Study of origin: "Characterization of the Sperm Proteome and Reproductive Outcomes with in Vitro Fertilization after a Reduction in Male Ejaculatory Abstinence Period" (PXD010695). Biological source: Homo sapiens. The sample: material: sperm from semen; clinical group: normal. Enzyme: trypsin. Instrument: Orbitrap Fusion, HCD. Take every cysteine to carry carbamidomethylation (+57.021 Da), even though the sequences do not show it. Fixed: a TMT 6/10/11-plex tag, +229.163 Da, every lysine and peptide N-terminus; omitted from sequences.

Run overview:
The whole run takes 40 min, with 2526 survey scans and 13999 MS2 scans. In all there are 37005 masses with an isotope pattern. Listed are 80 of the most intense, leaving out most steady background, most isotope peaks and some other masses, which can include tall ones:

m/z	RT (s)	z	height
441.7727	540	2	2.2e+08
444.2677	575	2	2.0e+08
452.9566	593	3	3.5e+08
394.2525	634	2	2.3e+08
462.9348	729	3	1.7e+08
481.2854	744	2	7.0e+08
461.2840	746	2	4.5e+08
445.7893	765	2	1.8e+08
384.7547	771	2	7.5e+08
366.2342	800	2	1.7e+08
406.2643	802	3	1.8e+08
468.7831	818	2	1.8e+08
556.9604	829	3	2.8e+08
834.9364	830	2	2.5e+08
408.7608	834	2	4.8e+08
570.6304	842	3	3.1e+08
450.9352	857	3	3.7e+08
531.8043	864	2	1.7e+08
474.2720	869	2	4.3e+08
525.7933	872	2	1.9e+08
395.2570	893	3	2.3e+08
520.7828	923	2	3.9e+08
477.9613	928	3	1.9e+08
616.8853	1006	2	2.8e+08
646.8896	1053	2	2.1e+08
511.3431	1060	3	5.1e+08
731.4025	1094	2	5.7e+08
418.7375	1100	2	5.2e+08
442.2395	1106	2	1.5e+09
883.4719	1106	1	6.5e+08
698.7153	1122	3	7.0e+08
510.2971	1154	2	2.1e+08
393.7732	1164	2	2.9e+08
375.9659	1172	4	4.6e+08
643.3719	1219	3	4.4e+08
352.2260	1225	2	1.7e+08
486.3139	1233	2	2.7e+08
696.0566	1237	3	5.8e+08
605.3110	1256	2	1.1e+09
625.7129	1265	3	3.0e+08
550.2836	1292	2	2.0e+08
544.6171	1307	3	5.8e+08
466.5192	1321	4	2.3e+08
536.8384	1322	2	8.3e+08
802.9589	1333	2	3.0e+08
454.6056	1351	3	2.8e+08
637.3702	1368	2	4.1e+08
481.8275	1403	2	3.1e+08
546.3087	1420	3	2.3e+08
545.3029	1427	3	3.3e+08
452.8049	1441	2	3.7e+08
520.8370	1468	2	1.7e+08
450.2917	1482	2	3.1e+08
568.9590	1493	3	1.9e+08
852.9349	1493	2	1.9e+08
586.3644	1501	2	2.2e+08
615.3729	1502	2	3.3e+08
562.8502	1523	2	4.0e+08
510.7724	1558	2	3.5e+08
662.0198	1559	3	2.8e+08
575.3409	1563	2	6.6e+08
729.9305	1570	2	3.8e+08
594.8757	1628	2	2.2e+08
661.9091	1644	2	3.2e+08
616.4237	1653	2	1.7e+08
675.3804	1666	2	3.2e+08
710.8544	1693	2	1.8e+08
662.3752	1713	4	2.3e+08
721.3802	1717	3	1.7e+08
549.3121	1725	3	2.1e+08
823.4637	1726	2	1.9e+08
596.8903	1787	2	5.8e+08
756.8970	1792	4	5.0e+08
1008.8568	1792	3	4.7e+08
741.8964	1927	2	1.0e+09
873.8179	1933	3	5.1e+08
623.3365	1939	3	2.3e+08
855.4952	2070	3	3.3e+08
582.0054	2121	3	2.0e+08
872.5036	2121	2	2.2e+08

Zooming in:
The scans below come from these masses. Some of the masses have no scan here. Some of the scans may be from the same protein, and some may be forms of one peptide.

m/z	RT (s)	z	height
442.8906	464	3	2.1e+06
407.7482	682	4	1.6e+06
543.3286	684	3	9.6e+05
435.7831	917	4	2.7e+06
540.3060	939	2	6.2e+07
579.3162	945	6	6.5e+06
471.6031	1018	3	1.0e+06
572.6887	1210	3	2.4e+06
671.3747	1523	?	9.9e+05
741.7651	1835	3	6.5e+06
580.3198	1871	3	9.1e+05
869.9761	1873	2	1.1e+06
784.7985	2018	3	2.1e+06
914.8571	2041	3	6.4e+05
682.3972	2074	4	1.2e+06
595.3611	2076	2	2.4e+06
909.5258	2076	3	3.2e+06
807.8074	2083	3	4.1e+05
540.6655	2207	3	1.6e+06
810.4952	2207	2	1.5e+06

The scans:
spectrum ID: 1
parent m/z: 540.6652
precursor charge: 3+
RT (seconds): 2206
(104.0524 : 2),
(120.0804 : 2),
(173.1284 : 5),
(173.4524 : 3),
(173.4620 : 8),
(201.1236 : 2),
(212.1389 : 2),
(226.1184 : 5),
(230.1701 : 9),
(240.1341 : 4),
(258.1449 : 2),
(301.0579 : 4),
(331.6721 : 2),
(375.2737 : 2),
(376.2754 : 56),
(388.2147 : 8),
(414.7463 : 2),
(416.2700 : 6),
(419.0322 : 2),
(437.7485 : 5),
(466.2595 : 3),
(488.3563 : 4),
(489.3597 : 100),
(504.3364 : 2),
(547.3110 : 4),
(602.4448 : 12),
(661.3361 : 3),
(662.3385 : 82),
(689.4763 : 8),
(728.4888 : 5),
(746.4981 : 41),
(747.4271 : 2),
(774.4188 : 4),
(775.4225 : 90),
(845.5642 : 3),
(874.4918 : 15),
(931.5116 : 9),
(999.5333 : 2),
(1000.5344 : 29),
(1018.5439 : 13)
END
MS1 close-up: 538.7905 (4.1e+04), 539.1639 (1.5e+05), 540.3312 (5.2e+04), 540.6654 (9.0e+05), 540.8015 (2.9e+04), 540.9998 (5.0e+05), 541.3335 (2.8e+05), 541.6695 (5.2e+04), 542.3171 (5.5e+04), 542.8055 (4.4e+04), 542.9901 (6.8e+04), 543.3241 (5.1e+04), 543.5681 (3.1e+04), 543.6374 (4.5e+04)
Assignments:
376.28	y1
489.36	y2
602.44	y3
689.48	y4
746.50	y5
845.56	y6
416.27	b2
547.31	b3
662.34	b4
775.42	b5
874.49	b6
931.51	b7
1018.54	b8
728.49	y5-H2O
1000.53	b8-H2O
747.43	a5
173.13	int SI-CO
201.12	int SI
240.13	int GSI-H2O
258.14	int GSI
104.05	imm M
230.17	whole tag
Proposed peptides:
1. SVMDLVGSILK (very strong)
Source protein: L-lactate dehydrogenase C chain (LDHC, P07864)

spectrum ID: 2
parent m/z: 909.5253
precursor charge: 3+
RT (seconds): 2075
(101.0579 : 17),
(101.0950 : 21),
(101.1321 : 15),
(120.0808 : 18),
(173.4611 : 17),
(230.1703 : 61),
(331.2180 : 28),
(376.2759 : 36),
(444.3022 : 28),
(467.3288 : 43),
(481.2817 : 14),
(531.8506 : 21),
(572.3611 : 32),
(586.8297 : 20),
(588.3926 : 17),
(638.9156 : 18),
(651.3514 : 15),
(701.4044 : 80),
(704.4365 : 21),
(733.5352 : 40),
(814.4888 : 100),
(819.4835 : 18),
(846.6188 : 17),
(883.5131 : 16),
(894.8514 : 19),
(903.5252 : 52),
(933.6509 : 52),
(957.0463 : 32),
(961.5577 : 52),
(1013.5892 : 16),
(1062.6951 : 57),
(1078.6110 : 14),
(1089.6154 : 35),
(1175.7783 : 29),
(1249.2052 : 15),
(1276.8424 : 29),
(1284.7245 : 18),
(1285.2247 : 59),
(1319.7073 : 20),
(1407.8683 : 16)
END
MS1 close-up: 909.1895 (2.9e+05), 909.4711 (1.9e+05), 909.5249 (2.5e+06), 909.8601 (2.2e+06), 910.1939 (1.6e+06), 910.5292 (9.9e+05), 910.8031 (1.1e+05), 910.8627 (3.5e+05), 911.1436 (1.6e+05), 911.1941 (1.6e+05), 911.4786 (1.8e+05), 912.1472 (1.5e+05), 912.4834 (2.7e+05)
Assignments:
376.28	y1
733.54	y2
846.62	y3
933.65	y4
467.33	y4++
1062.70	y5
531.85	y5++
1175.78	y6
588.39	y6++
638.92	y7++
1407.87	y8
704.44	y8++
819.48	y10++
883.51	y11++
957.05	y12++
1013.59	y13++
331.22	b1
444.30	b2
572.36	b3
701.40	b4
814.49	b5
961.56	b6
1089.62	b7
1319.71	b9
903.53	parent-H2O+++
120.08	imm F
230.17	whole tag
Proposed peptides:
1. TLQEIFQTEMTIESIKK (very strong)
Source protein: Tektin-3 (TEKT3, Q9BXF9)

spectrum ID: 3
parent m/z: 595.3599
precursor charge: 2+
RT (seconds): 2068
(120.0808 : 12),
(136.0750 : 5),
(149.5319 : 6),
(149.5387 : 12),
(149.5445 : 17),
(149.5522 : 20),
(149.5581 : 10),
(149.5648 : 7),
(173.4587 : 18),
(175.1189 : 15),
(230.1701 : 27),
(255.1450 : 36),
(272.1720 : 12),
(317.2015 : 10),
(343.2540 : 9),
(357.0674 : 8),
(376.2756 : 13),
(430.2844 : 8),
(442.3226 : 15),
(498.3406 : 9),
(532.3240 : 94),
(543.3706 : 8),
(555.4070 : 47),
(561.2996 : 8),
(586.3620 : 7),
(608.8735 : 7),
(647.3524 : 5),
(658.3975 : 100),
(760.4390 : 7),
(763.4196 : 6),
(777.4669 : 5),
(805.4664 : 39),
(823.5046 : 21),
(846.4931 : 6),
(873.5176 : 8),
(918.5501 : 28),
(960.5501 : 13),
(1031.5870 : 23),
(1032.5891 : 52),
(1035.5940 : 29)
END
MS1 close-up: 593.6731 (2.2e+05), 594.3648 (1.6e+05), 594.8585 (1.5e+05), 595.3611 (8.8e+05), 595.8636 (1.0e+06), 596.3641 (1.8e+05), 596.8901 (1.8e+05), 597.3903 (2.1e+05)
Assignments:
175.12	y1
272.17	y2
532.32	y4
647.35	y5
760.44	y6
873.52	y7
317.20	b1
430.28	b2
543.37	b3
658.40	b4
805.47	b5
918.55	b6
255.15	y2-NH3
777.47	a5
120.08	imm F
230.17	whole tag
Proposed peptides:
1. SLLDFLPR (very strong)
Source protein: Protein transport protein Sec24C (SEC24C, P53992)

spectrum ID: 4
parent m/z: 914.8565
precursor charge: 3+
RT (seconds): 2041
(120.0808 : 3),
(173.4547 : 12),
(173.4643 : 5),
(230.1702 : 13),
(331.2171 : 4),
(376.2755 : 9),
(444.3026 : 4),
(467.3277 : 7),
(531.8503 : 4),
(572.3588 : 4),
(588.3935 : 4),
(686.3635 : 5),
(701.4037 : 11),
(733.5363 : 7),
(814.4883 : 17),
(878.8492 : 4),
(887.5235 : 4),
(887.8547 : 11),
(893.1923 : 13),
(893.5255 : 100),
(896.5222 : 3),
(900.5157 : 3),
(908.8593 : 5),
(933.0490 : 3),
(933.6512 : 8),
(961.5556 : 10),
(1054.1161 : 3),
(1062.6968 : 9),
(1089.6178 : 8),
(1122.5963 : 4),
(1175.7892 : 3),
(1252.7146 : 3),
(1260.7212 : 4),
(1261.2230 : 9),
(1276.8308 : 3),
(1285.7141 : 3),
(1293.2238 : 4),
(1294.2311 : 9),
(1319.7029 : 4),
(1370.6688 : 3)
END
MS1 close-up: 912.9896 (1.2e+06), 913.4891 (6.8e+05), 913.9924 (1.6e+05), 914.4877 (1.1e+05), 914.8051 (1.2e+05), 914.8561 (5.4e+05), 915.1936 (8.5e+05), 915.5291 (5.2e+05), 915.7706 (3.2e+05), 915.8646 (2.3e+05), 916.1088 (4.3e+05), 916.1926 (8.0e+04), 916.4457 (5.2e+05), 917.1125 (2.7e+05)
Against scan 2, this peptide measures about 15.99 Da heavier. The peaks in common include scan 2's y1, y2, y4, y4++, y5, y5++, y6 and y6++.
Assignments:
376.28	y1
733.54	y2
933.65	y4
467.33	y4++
1062.70	y5
531.85	y5++
1175.79	y6
588.39	y6++
1276.83	y7
331.22	b1
444.30	b2
572.36	b3
701.40	b4
814.49	b5
961.56	b6
1089.62	b7
1319.70	b9
893.53	parent-CH4SO+++
908.86	parent-H2O+++
120.08	imm F
230.17	whole tag
Proposed peptides:
1. TLQEIFQTEM[Oxidation]TIESIKK (very strong)
Source protein: Tektin-3 (TEKT3, Q9BXF9)

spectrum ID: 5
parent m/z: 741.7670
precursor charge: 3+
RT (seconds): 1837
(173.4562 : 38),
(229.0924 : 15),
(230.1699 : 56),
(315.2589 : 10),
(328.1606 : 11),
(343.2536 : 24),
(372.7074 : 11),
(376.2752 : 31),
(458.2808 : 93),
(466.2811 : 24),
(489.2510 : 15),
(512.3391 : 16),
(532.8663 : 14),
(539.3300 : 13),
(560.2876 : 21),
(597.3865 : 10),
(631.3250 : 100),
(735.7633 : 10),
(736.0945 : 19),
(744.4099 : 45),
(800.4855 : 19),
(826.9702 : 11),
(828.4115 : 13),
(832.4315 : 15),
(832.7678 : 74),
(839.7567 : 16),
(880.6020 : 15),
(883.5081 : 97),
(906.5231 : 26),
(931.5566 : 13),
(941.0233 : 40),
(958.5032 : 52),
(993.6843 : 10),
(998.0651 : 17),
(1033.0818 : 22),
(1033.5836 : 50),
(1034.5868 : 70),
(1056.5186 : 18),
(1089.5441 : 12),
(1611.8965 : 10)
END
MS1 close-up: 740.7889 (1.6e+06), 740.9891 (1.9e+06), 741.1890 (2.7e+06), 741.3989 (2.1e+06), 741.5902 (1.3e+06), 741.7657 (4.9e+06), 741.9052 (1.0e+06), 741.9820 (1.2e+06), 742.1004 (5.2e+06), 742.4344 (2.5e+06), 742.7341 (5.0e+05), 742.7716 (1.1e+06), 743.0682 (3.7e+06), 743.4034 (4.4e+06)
Assignments:
376.28	y1
880.60	y3
993.68	y4
532.87	y5++
597.39	y6++
826.97	y10++
883.51	y11++
941.02	y12++
343.25	b1
458.28	b2
315.26	a1
735.76	parent-H2O+++
736.09	parent-NH3+++
230.17	whole tag
Proposed peptides:
1. IN[Deamidated]LNSEEEALFKK (very strong)
Source protein: L-lactate dehydrogenase C chain (LDHC, P07864)

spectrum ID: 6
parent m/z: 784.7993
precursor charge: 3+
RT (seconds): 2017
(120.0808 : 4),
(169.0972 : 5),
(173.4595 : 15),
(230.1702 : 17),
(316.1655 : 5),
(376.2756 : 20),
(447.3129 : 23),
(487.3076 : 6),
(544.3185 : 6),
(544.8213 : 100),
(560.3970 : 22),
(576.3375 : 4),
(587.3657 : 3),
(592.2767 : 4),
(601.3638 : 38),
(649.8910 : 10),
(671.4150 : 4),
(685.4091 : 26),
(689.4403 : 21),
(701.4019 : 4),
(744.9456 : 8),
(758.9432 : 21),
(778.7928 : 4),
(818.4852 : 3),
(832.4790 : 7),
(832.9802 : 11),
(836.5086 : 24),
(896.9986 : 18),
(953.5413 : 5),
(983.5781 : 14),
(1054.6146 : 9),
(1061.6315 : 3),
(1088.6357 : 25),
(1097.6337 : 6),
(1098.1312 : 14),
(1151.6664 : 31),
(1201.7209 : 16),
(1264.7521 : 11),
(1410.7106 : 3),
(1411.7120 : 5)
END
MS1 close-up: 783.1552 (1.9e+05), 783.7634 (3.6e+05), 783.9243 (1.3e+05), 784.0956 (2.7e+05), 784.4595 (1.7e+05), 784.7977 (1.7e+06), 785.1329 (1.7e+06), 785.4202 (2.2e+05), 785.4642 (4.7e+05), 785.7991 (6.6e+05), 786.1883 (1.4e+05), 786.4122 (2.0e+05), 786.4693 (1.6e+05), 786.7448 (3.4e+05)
Assignments:
376.28	y1
447.31	y2
560.40	y3
689.44	y4
836.51	y5
983.58	y6
1054.61	y7
1151.67	y8
576.34	y8++
1264.75	y9
487.31	b5++
1088.64	b6
544.82	b6++
1201.72	b7
601.36	b7++
649.89	b8++
685.41	b9++
758.94	b10++
832.48	b11++
897.00	b12++
953.54	b13++
778.79	parent-H2O+++
169.10	int PA
316.17	int PAF
592.28	int PAFFE
120.08	imm F
230.17	whole tag
832.98	b11++ 13C
Proposed peptides:
1. SGKLEDIPAFFELAK (very strong)
Source protein: Tetratricopeptide repeat protein 21A (TTC21A, Q8NDW8)

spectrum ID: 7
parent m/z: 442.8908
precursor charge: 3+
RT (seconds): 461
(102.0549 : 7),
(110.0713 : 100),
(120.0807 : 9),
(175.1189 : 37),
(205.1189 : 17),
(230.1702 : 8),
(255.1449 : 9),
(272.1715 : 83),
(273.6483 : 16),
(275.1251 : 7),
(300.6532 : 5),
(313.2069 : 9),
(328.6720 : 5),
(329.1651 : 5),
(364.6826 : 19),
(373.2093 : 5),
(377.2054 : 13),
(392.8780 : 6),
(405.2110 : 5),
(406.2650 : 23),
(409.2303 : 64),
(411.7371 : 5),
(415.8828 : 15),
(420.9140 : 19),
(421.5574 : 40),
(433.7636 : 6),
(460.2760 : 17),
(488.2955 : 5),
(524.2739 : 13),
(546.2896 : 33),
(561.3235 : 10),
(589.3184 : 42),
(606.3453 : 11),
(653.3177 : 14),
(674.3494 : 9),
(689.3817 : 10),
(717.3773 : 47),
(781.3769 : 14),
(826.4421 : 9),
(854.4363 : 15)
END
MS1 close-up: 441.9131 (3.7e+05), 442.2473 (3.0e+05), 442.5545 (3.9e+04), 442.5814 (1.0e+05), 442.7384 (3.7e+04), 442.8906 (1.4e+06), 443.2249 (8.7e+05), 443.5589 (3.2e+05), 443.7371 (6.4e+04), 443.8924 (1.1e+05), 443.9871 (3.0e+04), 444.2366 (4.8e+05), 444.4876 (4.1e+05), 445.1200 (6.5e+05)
Assignments:
175.12	y1
272.17	y2
409.23	y3
205.12	y3++
546.29	y4
273.65	y4++
674.35	y5
377.21	b1
524.27	b2
653.32	b3
781.38	b4
255.14	y2-NH3
329.17	y5-NH3++
460.28	b2-CH4SO
589.32	b3-CH4SO
717.38	b4-CH4SO
854.44	b5-CH4SO
421.56	parent-CH4SO+++
275.13	int HH
102.05	imm E
110.07	imm H
120.08	imm F
230.17	whole tag
Proposed peptides:
1. M[Oxidation]FEQHHPR (very strong)
Source protein: Testis-expressed protein 53 (TEX53, A0A1B0GU33)

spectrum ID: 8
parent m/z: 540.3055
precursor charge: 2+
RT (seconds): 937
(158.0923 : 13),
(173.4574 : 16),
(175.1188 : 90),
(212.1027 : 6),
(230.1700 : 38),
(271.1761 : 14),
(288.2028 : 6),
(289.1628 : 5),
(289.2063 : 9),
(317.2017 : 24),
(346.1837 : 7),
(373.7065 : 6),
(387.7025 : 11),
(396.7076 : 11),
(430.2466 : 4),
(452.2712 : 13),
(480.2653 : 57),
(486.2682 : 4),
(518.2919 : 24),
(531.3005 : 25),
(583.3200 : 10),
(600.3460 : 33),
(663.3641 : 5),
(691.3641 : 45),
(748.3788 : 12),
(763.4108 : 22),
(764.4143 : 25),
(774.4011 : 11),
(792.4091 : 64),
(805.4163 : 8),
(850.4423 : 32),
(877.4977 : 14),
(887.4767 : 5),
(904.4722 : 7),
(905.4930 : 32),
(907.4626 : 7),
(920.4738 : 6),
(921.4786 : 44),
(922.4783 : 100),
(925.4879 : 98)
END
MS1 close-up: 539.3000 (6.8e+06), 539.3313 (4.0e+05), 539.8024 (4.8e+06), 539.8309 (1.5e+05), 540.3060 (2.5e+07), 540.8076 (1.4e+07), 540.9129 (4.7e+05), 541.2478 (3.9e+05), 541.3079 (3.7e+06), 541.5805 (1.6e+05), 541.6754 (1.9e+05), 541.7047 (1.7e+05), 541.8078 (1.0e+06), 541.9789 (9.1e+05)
Assignments:
175.12	y1
288.20	y2
600.35	y5
763.41	y6
317.20	b1
480.27	b2
691.36	b4
792.41	b5
905.49	b6
158.09	y1-NH3
271.18	y2-NH3
486.27	y4-NH3
583.32	y5-NH3
774.40	b5-H2O
887.48	b6-H2O
289.21	a1
452.27	a2
663.36	a4
764.41	a5
877.50	a6
531.30	parent-H2O++
212.10	int PN
230.17	whole tag
Proposed peptides:
1. SYPNTLR (very strong)
Source protein: Tektin-3 (TEKT3, Q9BXF9)

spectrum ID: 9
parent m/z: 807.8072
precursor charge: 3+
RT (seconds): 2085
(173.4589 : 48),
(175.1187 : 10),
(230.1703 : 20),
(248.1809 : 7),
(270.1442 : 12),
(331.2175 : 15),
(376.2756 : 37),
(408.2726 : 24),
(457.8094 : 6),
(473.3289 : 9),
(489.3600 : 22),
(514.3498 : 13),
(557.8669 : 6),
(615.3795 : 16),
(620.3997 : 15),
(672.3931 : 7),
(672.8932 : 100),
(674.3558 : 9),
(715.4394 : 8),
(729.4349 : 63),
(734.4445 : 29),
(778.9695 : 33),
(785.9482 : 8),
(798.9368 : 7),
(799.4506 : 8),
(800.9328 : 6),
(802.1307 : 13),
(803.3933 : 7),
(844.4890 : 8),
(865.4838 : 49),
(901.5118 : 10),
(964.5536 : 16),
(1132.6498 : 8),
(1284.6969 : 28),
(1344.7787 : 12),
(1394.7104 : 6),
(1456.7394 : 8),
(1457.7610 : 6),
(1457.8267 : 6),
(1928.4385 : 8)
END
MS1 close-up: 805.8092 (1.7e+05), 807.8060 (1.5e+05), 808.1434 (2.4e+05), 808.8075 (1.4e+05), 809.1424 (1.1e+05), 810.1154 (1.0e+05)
Assignments:
376.28	y1
489.36	y2
620.40	y3
734.44	y4
865.48	y5
964.55	y6
408.27	b3++
457.81	b4++
514.35	b5++
557.87	b6++
615.38	b7++
1344.78	b8
672.89	b8++
729.43	b9++
778.97	b10++
844.49	b11++
901.51	b12++
802.13	parent-NH3+++
230.17	whole tag
Proposed peptides:
1. KLDVLSN[Deamidated]DLVMNMLK (very strong)
Source protein: Fructose-1,6-bisphosphatase 1 (FBP1, P09467)

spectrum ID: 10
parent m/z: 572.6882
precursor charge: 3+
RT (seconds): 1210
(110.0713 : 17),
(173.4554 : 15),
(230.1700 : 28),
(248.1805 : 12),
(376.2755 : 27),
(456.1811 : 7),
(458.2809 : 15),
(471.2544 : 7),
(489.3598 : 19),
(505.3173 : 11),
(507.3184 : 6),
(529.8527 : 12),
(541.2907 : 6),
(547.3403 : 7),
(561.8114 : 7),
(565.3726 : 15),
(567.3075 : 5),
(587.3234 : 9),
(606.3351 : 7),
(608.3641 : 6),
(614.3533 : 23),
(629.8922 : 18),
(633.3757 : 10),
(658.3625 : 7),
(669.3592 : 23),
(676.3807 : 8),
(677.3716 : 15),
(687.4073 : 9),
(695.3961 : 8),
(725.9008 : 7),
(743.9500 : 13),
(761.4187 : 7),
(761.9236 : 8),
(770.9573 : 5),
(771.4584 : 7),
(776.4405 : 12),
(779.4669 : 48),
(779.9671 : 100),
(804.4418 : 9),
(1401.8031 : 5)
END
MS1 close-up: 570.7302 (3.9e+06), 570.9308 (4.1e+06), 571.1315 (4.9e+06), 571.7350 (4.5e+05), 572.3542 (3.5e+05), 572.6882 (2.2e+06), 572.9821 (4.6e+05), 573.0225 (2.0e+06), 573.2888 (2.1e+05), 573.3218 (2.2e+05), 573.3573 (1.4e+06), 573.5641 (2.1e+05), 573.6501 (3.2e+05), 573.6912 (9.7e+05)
Assignments:
376.28	y1
489.36	y2
529.85	y5++
565.37	y6++
629.89	y7++
687.41	y8++
458.28	b2
587.32	b3
658.36	b4
614.35	b7++
230.17	whole tag
Proposed peptides:
1. LDEAPKDIK (very strong)
Source protein: Ubiquitin-like modifier-activating enzyme ATG7 (ATG7, O95352)

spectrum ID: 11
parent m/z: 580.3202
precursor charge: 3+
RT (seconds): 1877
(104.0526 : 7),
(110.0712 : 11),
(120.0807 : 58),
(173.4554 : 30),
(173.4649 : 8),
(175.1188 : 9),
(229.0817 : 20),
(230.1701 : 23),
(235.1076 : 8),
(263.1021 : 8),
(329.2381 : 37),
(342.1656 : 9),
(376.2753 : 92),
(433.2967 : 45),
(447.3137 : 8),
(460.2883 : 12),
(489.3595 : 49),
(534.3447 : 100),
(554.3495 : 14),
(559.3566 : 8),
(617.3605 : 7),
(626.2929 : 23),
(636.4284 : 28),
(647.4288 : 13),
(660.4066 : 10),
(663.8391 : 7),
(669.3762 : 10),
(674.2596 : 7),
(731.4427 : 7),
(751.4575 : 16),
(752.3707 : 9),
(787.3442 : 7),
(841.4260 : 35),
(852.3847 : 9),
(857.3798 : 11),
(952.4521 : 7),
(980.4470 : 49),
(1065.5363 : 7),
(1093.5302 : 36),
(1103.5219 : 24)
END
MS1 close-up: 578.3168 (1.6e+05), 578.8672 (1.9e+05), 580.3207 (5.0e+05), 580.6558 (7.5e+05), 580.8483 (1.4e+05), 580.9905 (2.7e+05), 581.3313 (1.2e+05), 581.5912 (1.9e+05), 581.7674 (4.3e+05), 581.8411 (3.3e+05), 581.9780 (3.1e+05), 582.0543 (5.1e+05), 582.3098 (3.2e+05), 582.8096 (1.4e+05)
Assignments:
376.28	y1
489.36	y2
636.43	y3
751.46	y4
329.24	b1
554.35	b3
669.38	b4
841.43	b6
1103.52	b8
235.11	int DF-CO
263.10	int DF
120.08	imm F
230.17	whole tag
Proposed peptides:
1. VPQDGDFDFLK (very strong)
Source protein: Serine/threonine-protein kinase 3 (STK3, Q13188)

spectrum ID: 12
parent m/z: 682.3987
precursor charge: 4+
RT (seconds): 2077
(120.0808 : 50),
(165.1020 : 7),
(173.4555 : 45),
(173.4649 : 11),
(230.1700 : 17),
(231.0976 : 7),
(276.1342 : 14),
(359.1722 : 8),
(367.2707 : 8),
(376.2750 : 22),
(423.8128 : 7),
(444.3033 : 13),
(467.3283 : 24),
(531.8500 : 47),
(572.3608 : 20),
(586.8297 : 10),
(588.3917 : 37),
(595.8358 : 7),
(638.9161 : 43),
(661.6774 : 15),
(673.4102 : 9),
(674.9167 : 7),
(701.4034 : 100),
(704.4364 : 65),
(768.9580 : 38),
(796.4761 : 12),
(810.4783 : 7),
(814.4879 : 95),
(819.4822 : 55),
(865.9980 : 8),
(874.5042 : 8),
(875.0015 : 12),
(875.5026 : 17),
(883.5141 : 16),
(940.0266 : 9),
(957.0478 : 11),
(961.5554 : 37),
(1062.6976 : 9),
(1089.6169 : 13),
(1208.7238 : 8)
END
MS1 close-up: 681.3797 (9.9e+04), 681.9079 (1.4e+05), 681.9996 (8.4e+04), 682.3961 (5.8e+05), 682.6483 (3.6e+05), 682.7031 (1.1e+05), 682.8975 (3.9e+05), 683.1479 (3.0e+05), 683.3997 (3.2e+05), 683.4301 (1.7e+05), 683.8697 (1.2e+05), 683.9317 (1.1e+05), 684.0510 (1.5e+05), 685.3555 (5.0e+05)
The same neutral mass as scan 2, at another charge and at about the same time. Recurring here: that scan's y5, y5++, y6++, y7++, y8++, y10++, y11++ and y12++.
Assignments:
376.28	y1
367.27	y2++
423.81	y3++
467.33	y4++
1062.70	y5
531.85	y5++
588.39	y6++
638.92	y7++
704.44	y8++
768.96	y9++
819.48	y10++
883.51	y11++
957.05	y12++
444.30	b2
572.36	b3
701.40	b4
814.49	b5
961.56	b6
1089.62	b7
810.48	y10-H2O++
874.50	y11-H2O++
875.00	y11-NH3++
796.48	b5-H2O
673.41	a4
231.10	int TE
276.13	int FQ
120.08	imm F
230.17	whole tag
875.50	y11-NH3++ 13C
Proposed peptides:
1. TLQEIFQTEMTIESIKK (very strong)
Source protein: Tektin-3 (TEKT3, Q9BXF9)

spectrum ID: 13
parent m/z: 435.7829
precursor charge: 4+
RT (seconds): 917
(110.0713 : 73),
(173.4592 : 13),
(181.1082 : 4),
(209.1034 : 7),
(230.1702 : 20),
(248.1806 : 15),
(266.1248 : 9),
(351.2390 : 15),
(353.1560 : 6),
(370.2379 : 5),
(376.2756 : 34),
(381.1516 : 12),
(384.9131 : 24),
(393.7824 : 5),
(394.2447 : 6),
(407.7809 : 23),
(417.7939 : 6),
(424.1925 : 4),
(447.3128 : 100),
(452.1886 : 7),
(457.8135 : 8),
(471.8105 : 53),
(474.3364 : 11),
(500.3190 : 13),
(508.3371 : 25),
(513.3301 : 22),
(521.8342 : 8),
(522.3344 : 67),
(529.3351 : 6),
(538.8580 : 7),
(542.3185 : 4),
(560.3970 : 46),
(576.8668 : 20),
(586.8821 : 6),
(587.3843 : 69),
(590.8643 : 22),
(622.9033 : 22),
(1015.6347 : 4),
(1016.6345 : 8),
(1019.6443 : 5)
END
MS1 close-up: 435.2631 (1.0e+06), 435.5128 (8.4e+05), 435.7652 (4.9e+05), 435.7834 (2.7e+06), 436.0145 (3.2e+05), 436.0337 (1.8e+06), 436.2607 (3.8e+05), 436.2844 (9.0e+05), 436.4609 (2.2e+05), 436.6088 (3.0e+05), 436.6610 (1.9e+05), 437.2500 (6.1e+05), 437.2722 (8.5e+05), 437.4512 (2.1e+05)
Assignments:
376.28	y1
447.31	y2
560.40	y3
351.24	b2++
407.78	b3++
471.81	b4++
522.33	b5++
590.86	b6++
394.24	b6+++
513.33	b5-H2O++
110.07	imm H
230.17	whole tag
Proposed peptides:
1. NKIQTHLAK (very strong)
Source protein: Tektin-3 (TEKT3, Q9BXF9)

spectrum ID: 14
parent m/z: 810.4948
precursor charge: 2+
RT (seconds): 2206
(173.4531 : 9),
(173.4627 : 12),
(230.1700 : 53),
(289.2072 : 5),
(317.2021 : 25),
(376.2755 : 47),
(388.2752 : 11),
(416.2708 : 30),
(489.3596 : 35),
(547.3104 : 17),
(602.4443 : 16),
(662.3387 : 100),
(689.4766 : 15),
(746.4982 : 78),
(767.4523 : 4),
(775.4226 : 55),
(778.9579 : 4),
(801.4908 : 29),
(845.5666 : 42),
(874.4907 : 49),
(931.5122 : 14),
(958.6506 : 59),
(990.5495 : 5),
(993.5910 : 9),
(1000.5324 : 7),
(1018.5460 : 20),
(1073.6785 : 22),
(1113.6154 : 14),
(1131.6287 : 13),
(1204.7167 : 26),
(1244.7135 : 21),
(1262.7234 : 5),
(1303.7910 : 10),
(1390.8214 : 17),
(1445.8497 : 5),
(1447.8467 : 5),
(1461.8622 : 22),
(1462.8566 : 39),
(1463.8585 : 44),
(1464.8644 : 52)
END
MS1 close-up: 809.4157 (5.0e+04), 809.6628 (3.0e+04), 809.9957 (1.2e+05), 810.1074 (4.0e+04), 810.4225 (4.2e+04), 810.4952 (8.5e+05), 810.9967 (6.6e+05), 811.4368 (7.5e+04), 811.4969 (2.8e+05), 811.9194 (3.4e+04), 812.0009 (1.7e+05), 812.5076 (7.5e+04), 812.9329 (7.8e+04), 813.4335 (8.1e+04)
The same neutral mass as scan 1, at another charge and at about the same time. Shared peaks include scan 1's b7, b8, y1, y2, y3, y4, y5 and y6.
Assignments:
376.28	y1
489.36	y2
602.44	y3
689.48	y4
746.50	y5
845.57	y6
958.65	y7
1073.68	y8
1204.72	y9
1303.79	y10
317.20	b1
416.27	b2
547.31	b3
662.34	b4
775.42	b5
874.49	b6
931.51	b7
1018.55	b8
1131.63	b9
1244.71	b10
1000.53	b8-H2O
1113.62	b9-H2O
289.21	a1
388.28	a2
990.55	a8
801.49	parent-H2O++
230.17	whole tag
Proposed peptides:
1. SVMDLVGSILK (very strong)
Source protein: L-lactate dehydrogenase C chain (LDHC, P07864)

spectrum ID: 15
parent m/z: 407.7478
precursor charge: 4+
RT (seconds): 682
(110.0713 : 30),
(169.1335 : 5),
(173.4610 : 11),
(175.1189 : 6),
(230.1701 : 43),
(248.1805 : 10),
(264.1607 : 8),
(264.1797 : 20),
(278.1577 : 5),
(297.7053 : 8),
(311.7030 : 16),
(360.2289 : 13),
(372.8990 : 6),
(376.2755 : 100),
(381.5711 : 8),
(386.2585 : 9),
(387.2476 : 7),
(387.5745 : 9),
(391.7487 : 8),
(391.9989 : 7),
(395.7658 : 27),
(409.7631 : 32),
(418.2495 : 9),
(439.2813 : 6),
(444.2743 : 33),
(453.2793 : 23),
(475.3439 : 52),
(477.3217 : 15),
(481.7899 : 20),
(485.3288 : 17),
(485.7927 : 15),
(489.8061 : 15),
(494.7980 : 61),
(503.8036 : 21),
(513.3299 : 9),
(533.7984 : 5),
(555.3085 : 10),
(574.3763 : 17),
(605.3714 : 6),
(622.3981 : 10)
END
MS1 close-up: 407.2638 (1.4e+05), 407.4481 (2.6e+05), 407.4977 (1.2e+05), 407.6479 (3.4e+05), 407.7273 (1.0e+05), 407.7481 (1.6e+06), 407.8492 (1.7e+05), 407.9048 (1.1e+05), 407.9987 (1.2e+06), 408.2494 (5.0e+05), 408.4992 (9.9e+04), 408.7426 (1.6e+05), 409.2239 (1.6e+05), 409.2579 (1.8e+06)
Assignments:
376.28	y1
475.34	y2
622.40	b3
311.70	b3++
360.23	b4++
409.76	b5++
453.28	b6++
503.80	b7++
605.37	b3-NH3
444.27	b6-H2O++
494.80	b7-H2O++
391.75	parent-CH4SO++++
110.07	imm H
230.17	whole tag
392.00	parent-CH4SO++++ 13C
Proposed peptides:
1. RVHPVSTM[Oxidation]VK (very strong)
Source protein: L-lactate dehydrogenase C chain (LDHC, P07864)

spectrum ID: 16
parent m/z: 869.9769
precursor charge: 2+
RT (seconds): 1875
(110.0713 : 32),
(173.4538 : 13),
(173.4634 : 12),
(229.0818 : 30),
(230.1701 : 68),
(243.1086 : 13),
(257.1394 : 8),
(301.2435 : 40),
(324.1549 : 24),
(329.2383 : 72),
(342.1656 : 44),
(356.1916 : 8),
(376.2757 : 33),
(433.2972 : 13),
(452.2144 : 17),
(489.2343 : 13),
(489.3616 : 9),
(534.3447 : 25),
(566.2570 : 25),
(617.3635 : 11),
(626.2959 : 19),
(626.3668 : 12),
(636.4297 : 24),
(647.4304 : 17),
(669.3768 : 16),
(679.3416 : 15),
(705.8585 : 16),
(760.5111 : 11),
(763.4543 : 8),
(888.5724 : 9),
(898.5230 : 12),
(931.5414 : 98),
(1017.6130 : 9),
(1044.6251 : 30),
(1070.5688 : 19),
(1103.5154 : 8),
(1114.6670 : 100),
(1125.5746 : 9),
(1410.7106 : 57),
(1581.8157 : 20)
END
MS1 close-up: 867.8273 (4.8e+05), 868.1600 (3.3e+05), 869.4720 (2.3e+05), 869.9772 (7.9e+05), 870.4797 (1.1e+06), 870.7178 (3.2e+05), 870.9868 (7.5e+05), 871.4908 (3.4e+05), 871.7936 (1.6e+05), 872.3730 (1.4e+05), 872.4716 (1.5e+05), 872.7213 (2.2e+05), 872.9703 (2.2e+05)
The same neutral mass as scan 11, at another charge and at about the same time. Recurring here: scan 11's b1, b4, b8, y1, y2 and y3.
Assignments:
376.28	y1
489.36	y2
636.43	y3
898.52	y5
1070.57	y7
1410.71	y10
705.86	y10++
329.24	b1
669.38	b4
1103.52	b8
301.24	a1
230.17	whole tag
Proposed peptides:
1. VPQDGDFDFLK (very strong)
Source protein: Serine/threonine-protein kinase 3 (STK3, Q13188)

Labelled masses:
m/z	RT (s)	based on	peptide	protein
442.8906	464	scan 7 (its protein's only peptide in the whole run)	M[Oxidation]FEQHHPR	TEX53 (rests on one peptide)
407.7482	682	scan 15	RVHPVSTM[Oxidation]VK	LDHC
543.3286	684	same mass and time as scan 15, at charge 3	RVHPVSTM[Oxidation]VK	LDHC
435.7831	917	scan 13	NKIQTHLAK	TEKT3
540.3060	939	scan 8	SYPNTLR	TEKT3
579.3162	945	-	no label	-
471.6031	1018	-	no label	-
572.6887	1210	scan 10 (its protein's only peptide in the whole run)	LDEAPKDIK	ATG7 (rests on one peptide)
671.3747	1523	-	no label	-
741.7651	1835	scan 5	IN[Deamidated]LNSEEEALFKK	LDHC
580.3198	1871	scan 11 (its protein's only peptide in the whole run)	VPQDGDFDFLK	STK3 (rests on one peptide)
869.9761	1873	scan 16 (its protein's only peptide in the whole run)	VPQDGDFDFLK	STK3 (rests on one peptide)
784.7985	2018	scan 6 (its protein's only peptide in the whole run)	SGKLEDIPAFFELAK	TTC21A (rests on one peptide)
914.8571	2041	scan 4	TLQEIFQTEM[Oxidation]TIESIKK	TEKT3
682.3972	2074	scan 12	TLQEIFQTEMTIESIKK	TEKT3
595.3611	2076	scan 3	SLLDFLPR	SEC24C
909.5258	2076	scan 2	TLQEIFQTEMTIESIKK	TEKT3
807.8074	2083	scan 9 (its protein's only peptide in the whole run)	KLDVLSN[Deamidated]DLVMNMLK	FBP1 (rests on one peptide)
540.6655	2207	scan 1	SVMDLVGSILK	LDHC
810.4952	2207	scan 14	SVMDLVGSILK	LDHC

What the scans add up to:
- Scans 1, 5, 14 and 15: 3 peptides of L-lactate dehydrogenase C chain (LDHC, P07864). These scans cover residues 255-265, 269-278 and 306-318 of its 332 residues.
- Scans 2, 4, 8, 12 and 13: 3 peptides of Tektin-3 (TEKT3, Q9BXF9). These scans cover residues 359-384 and 479-485 of its 490 residues.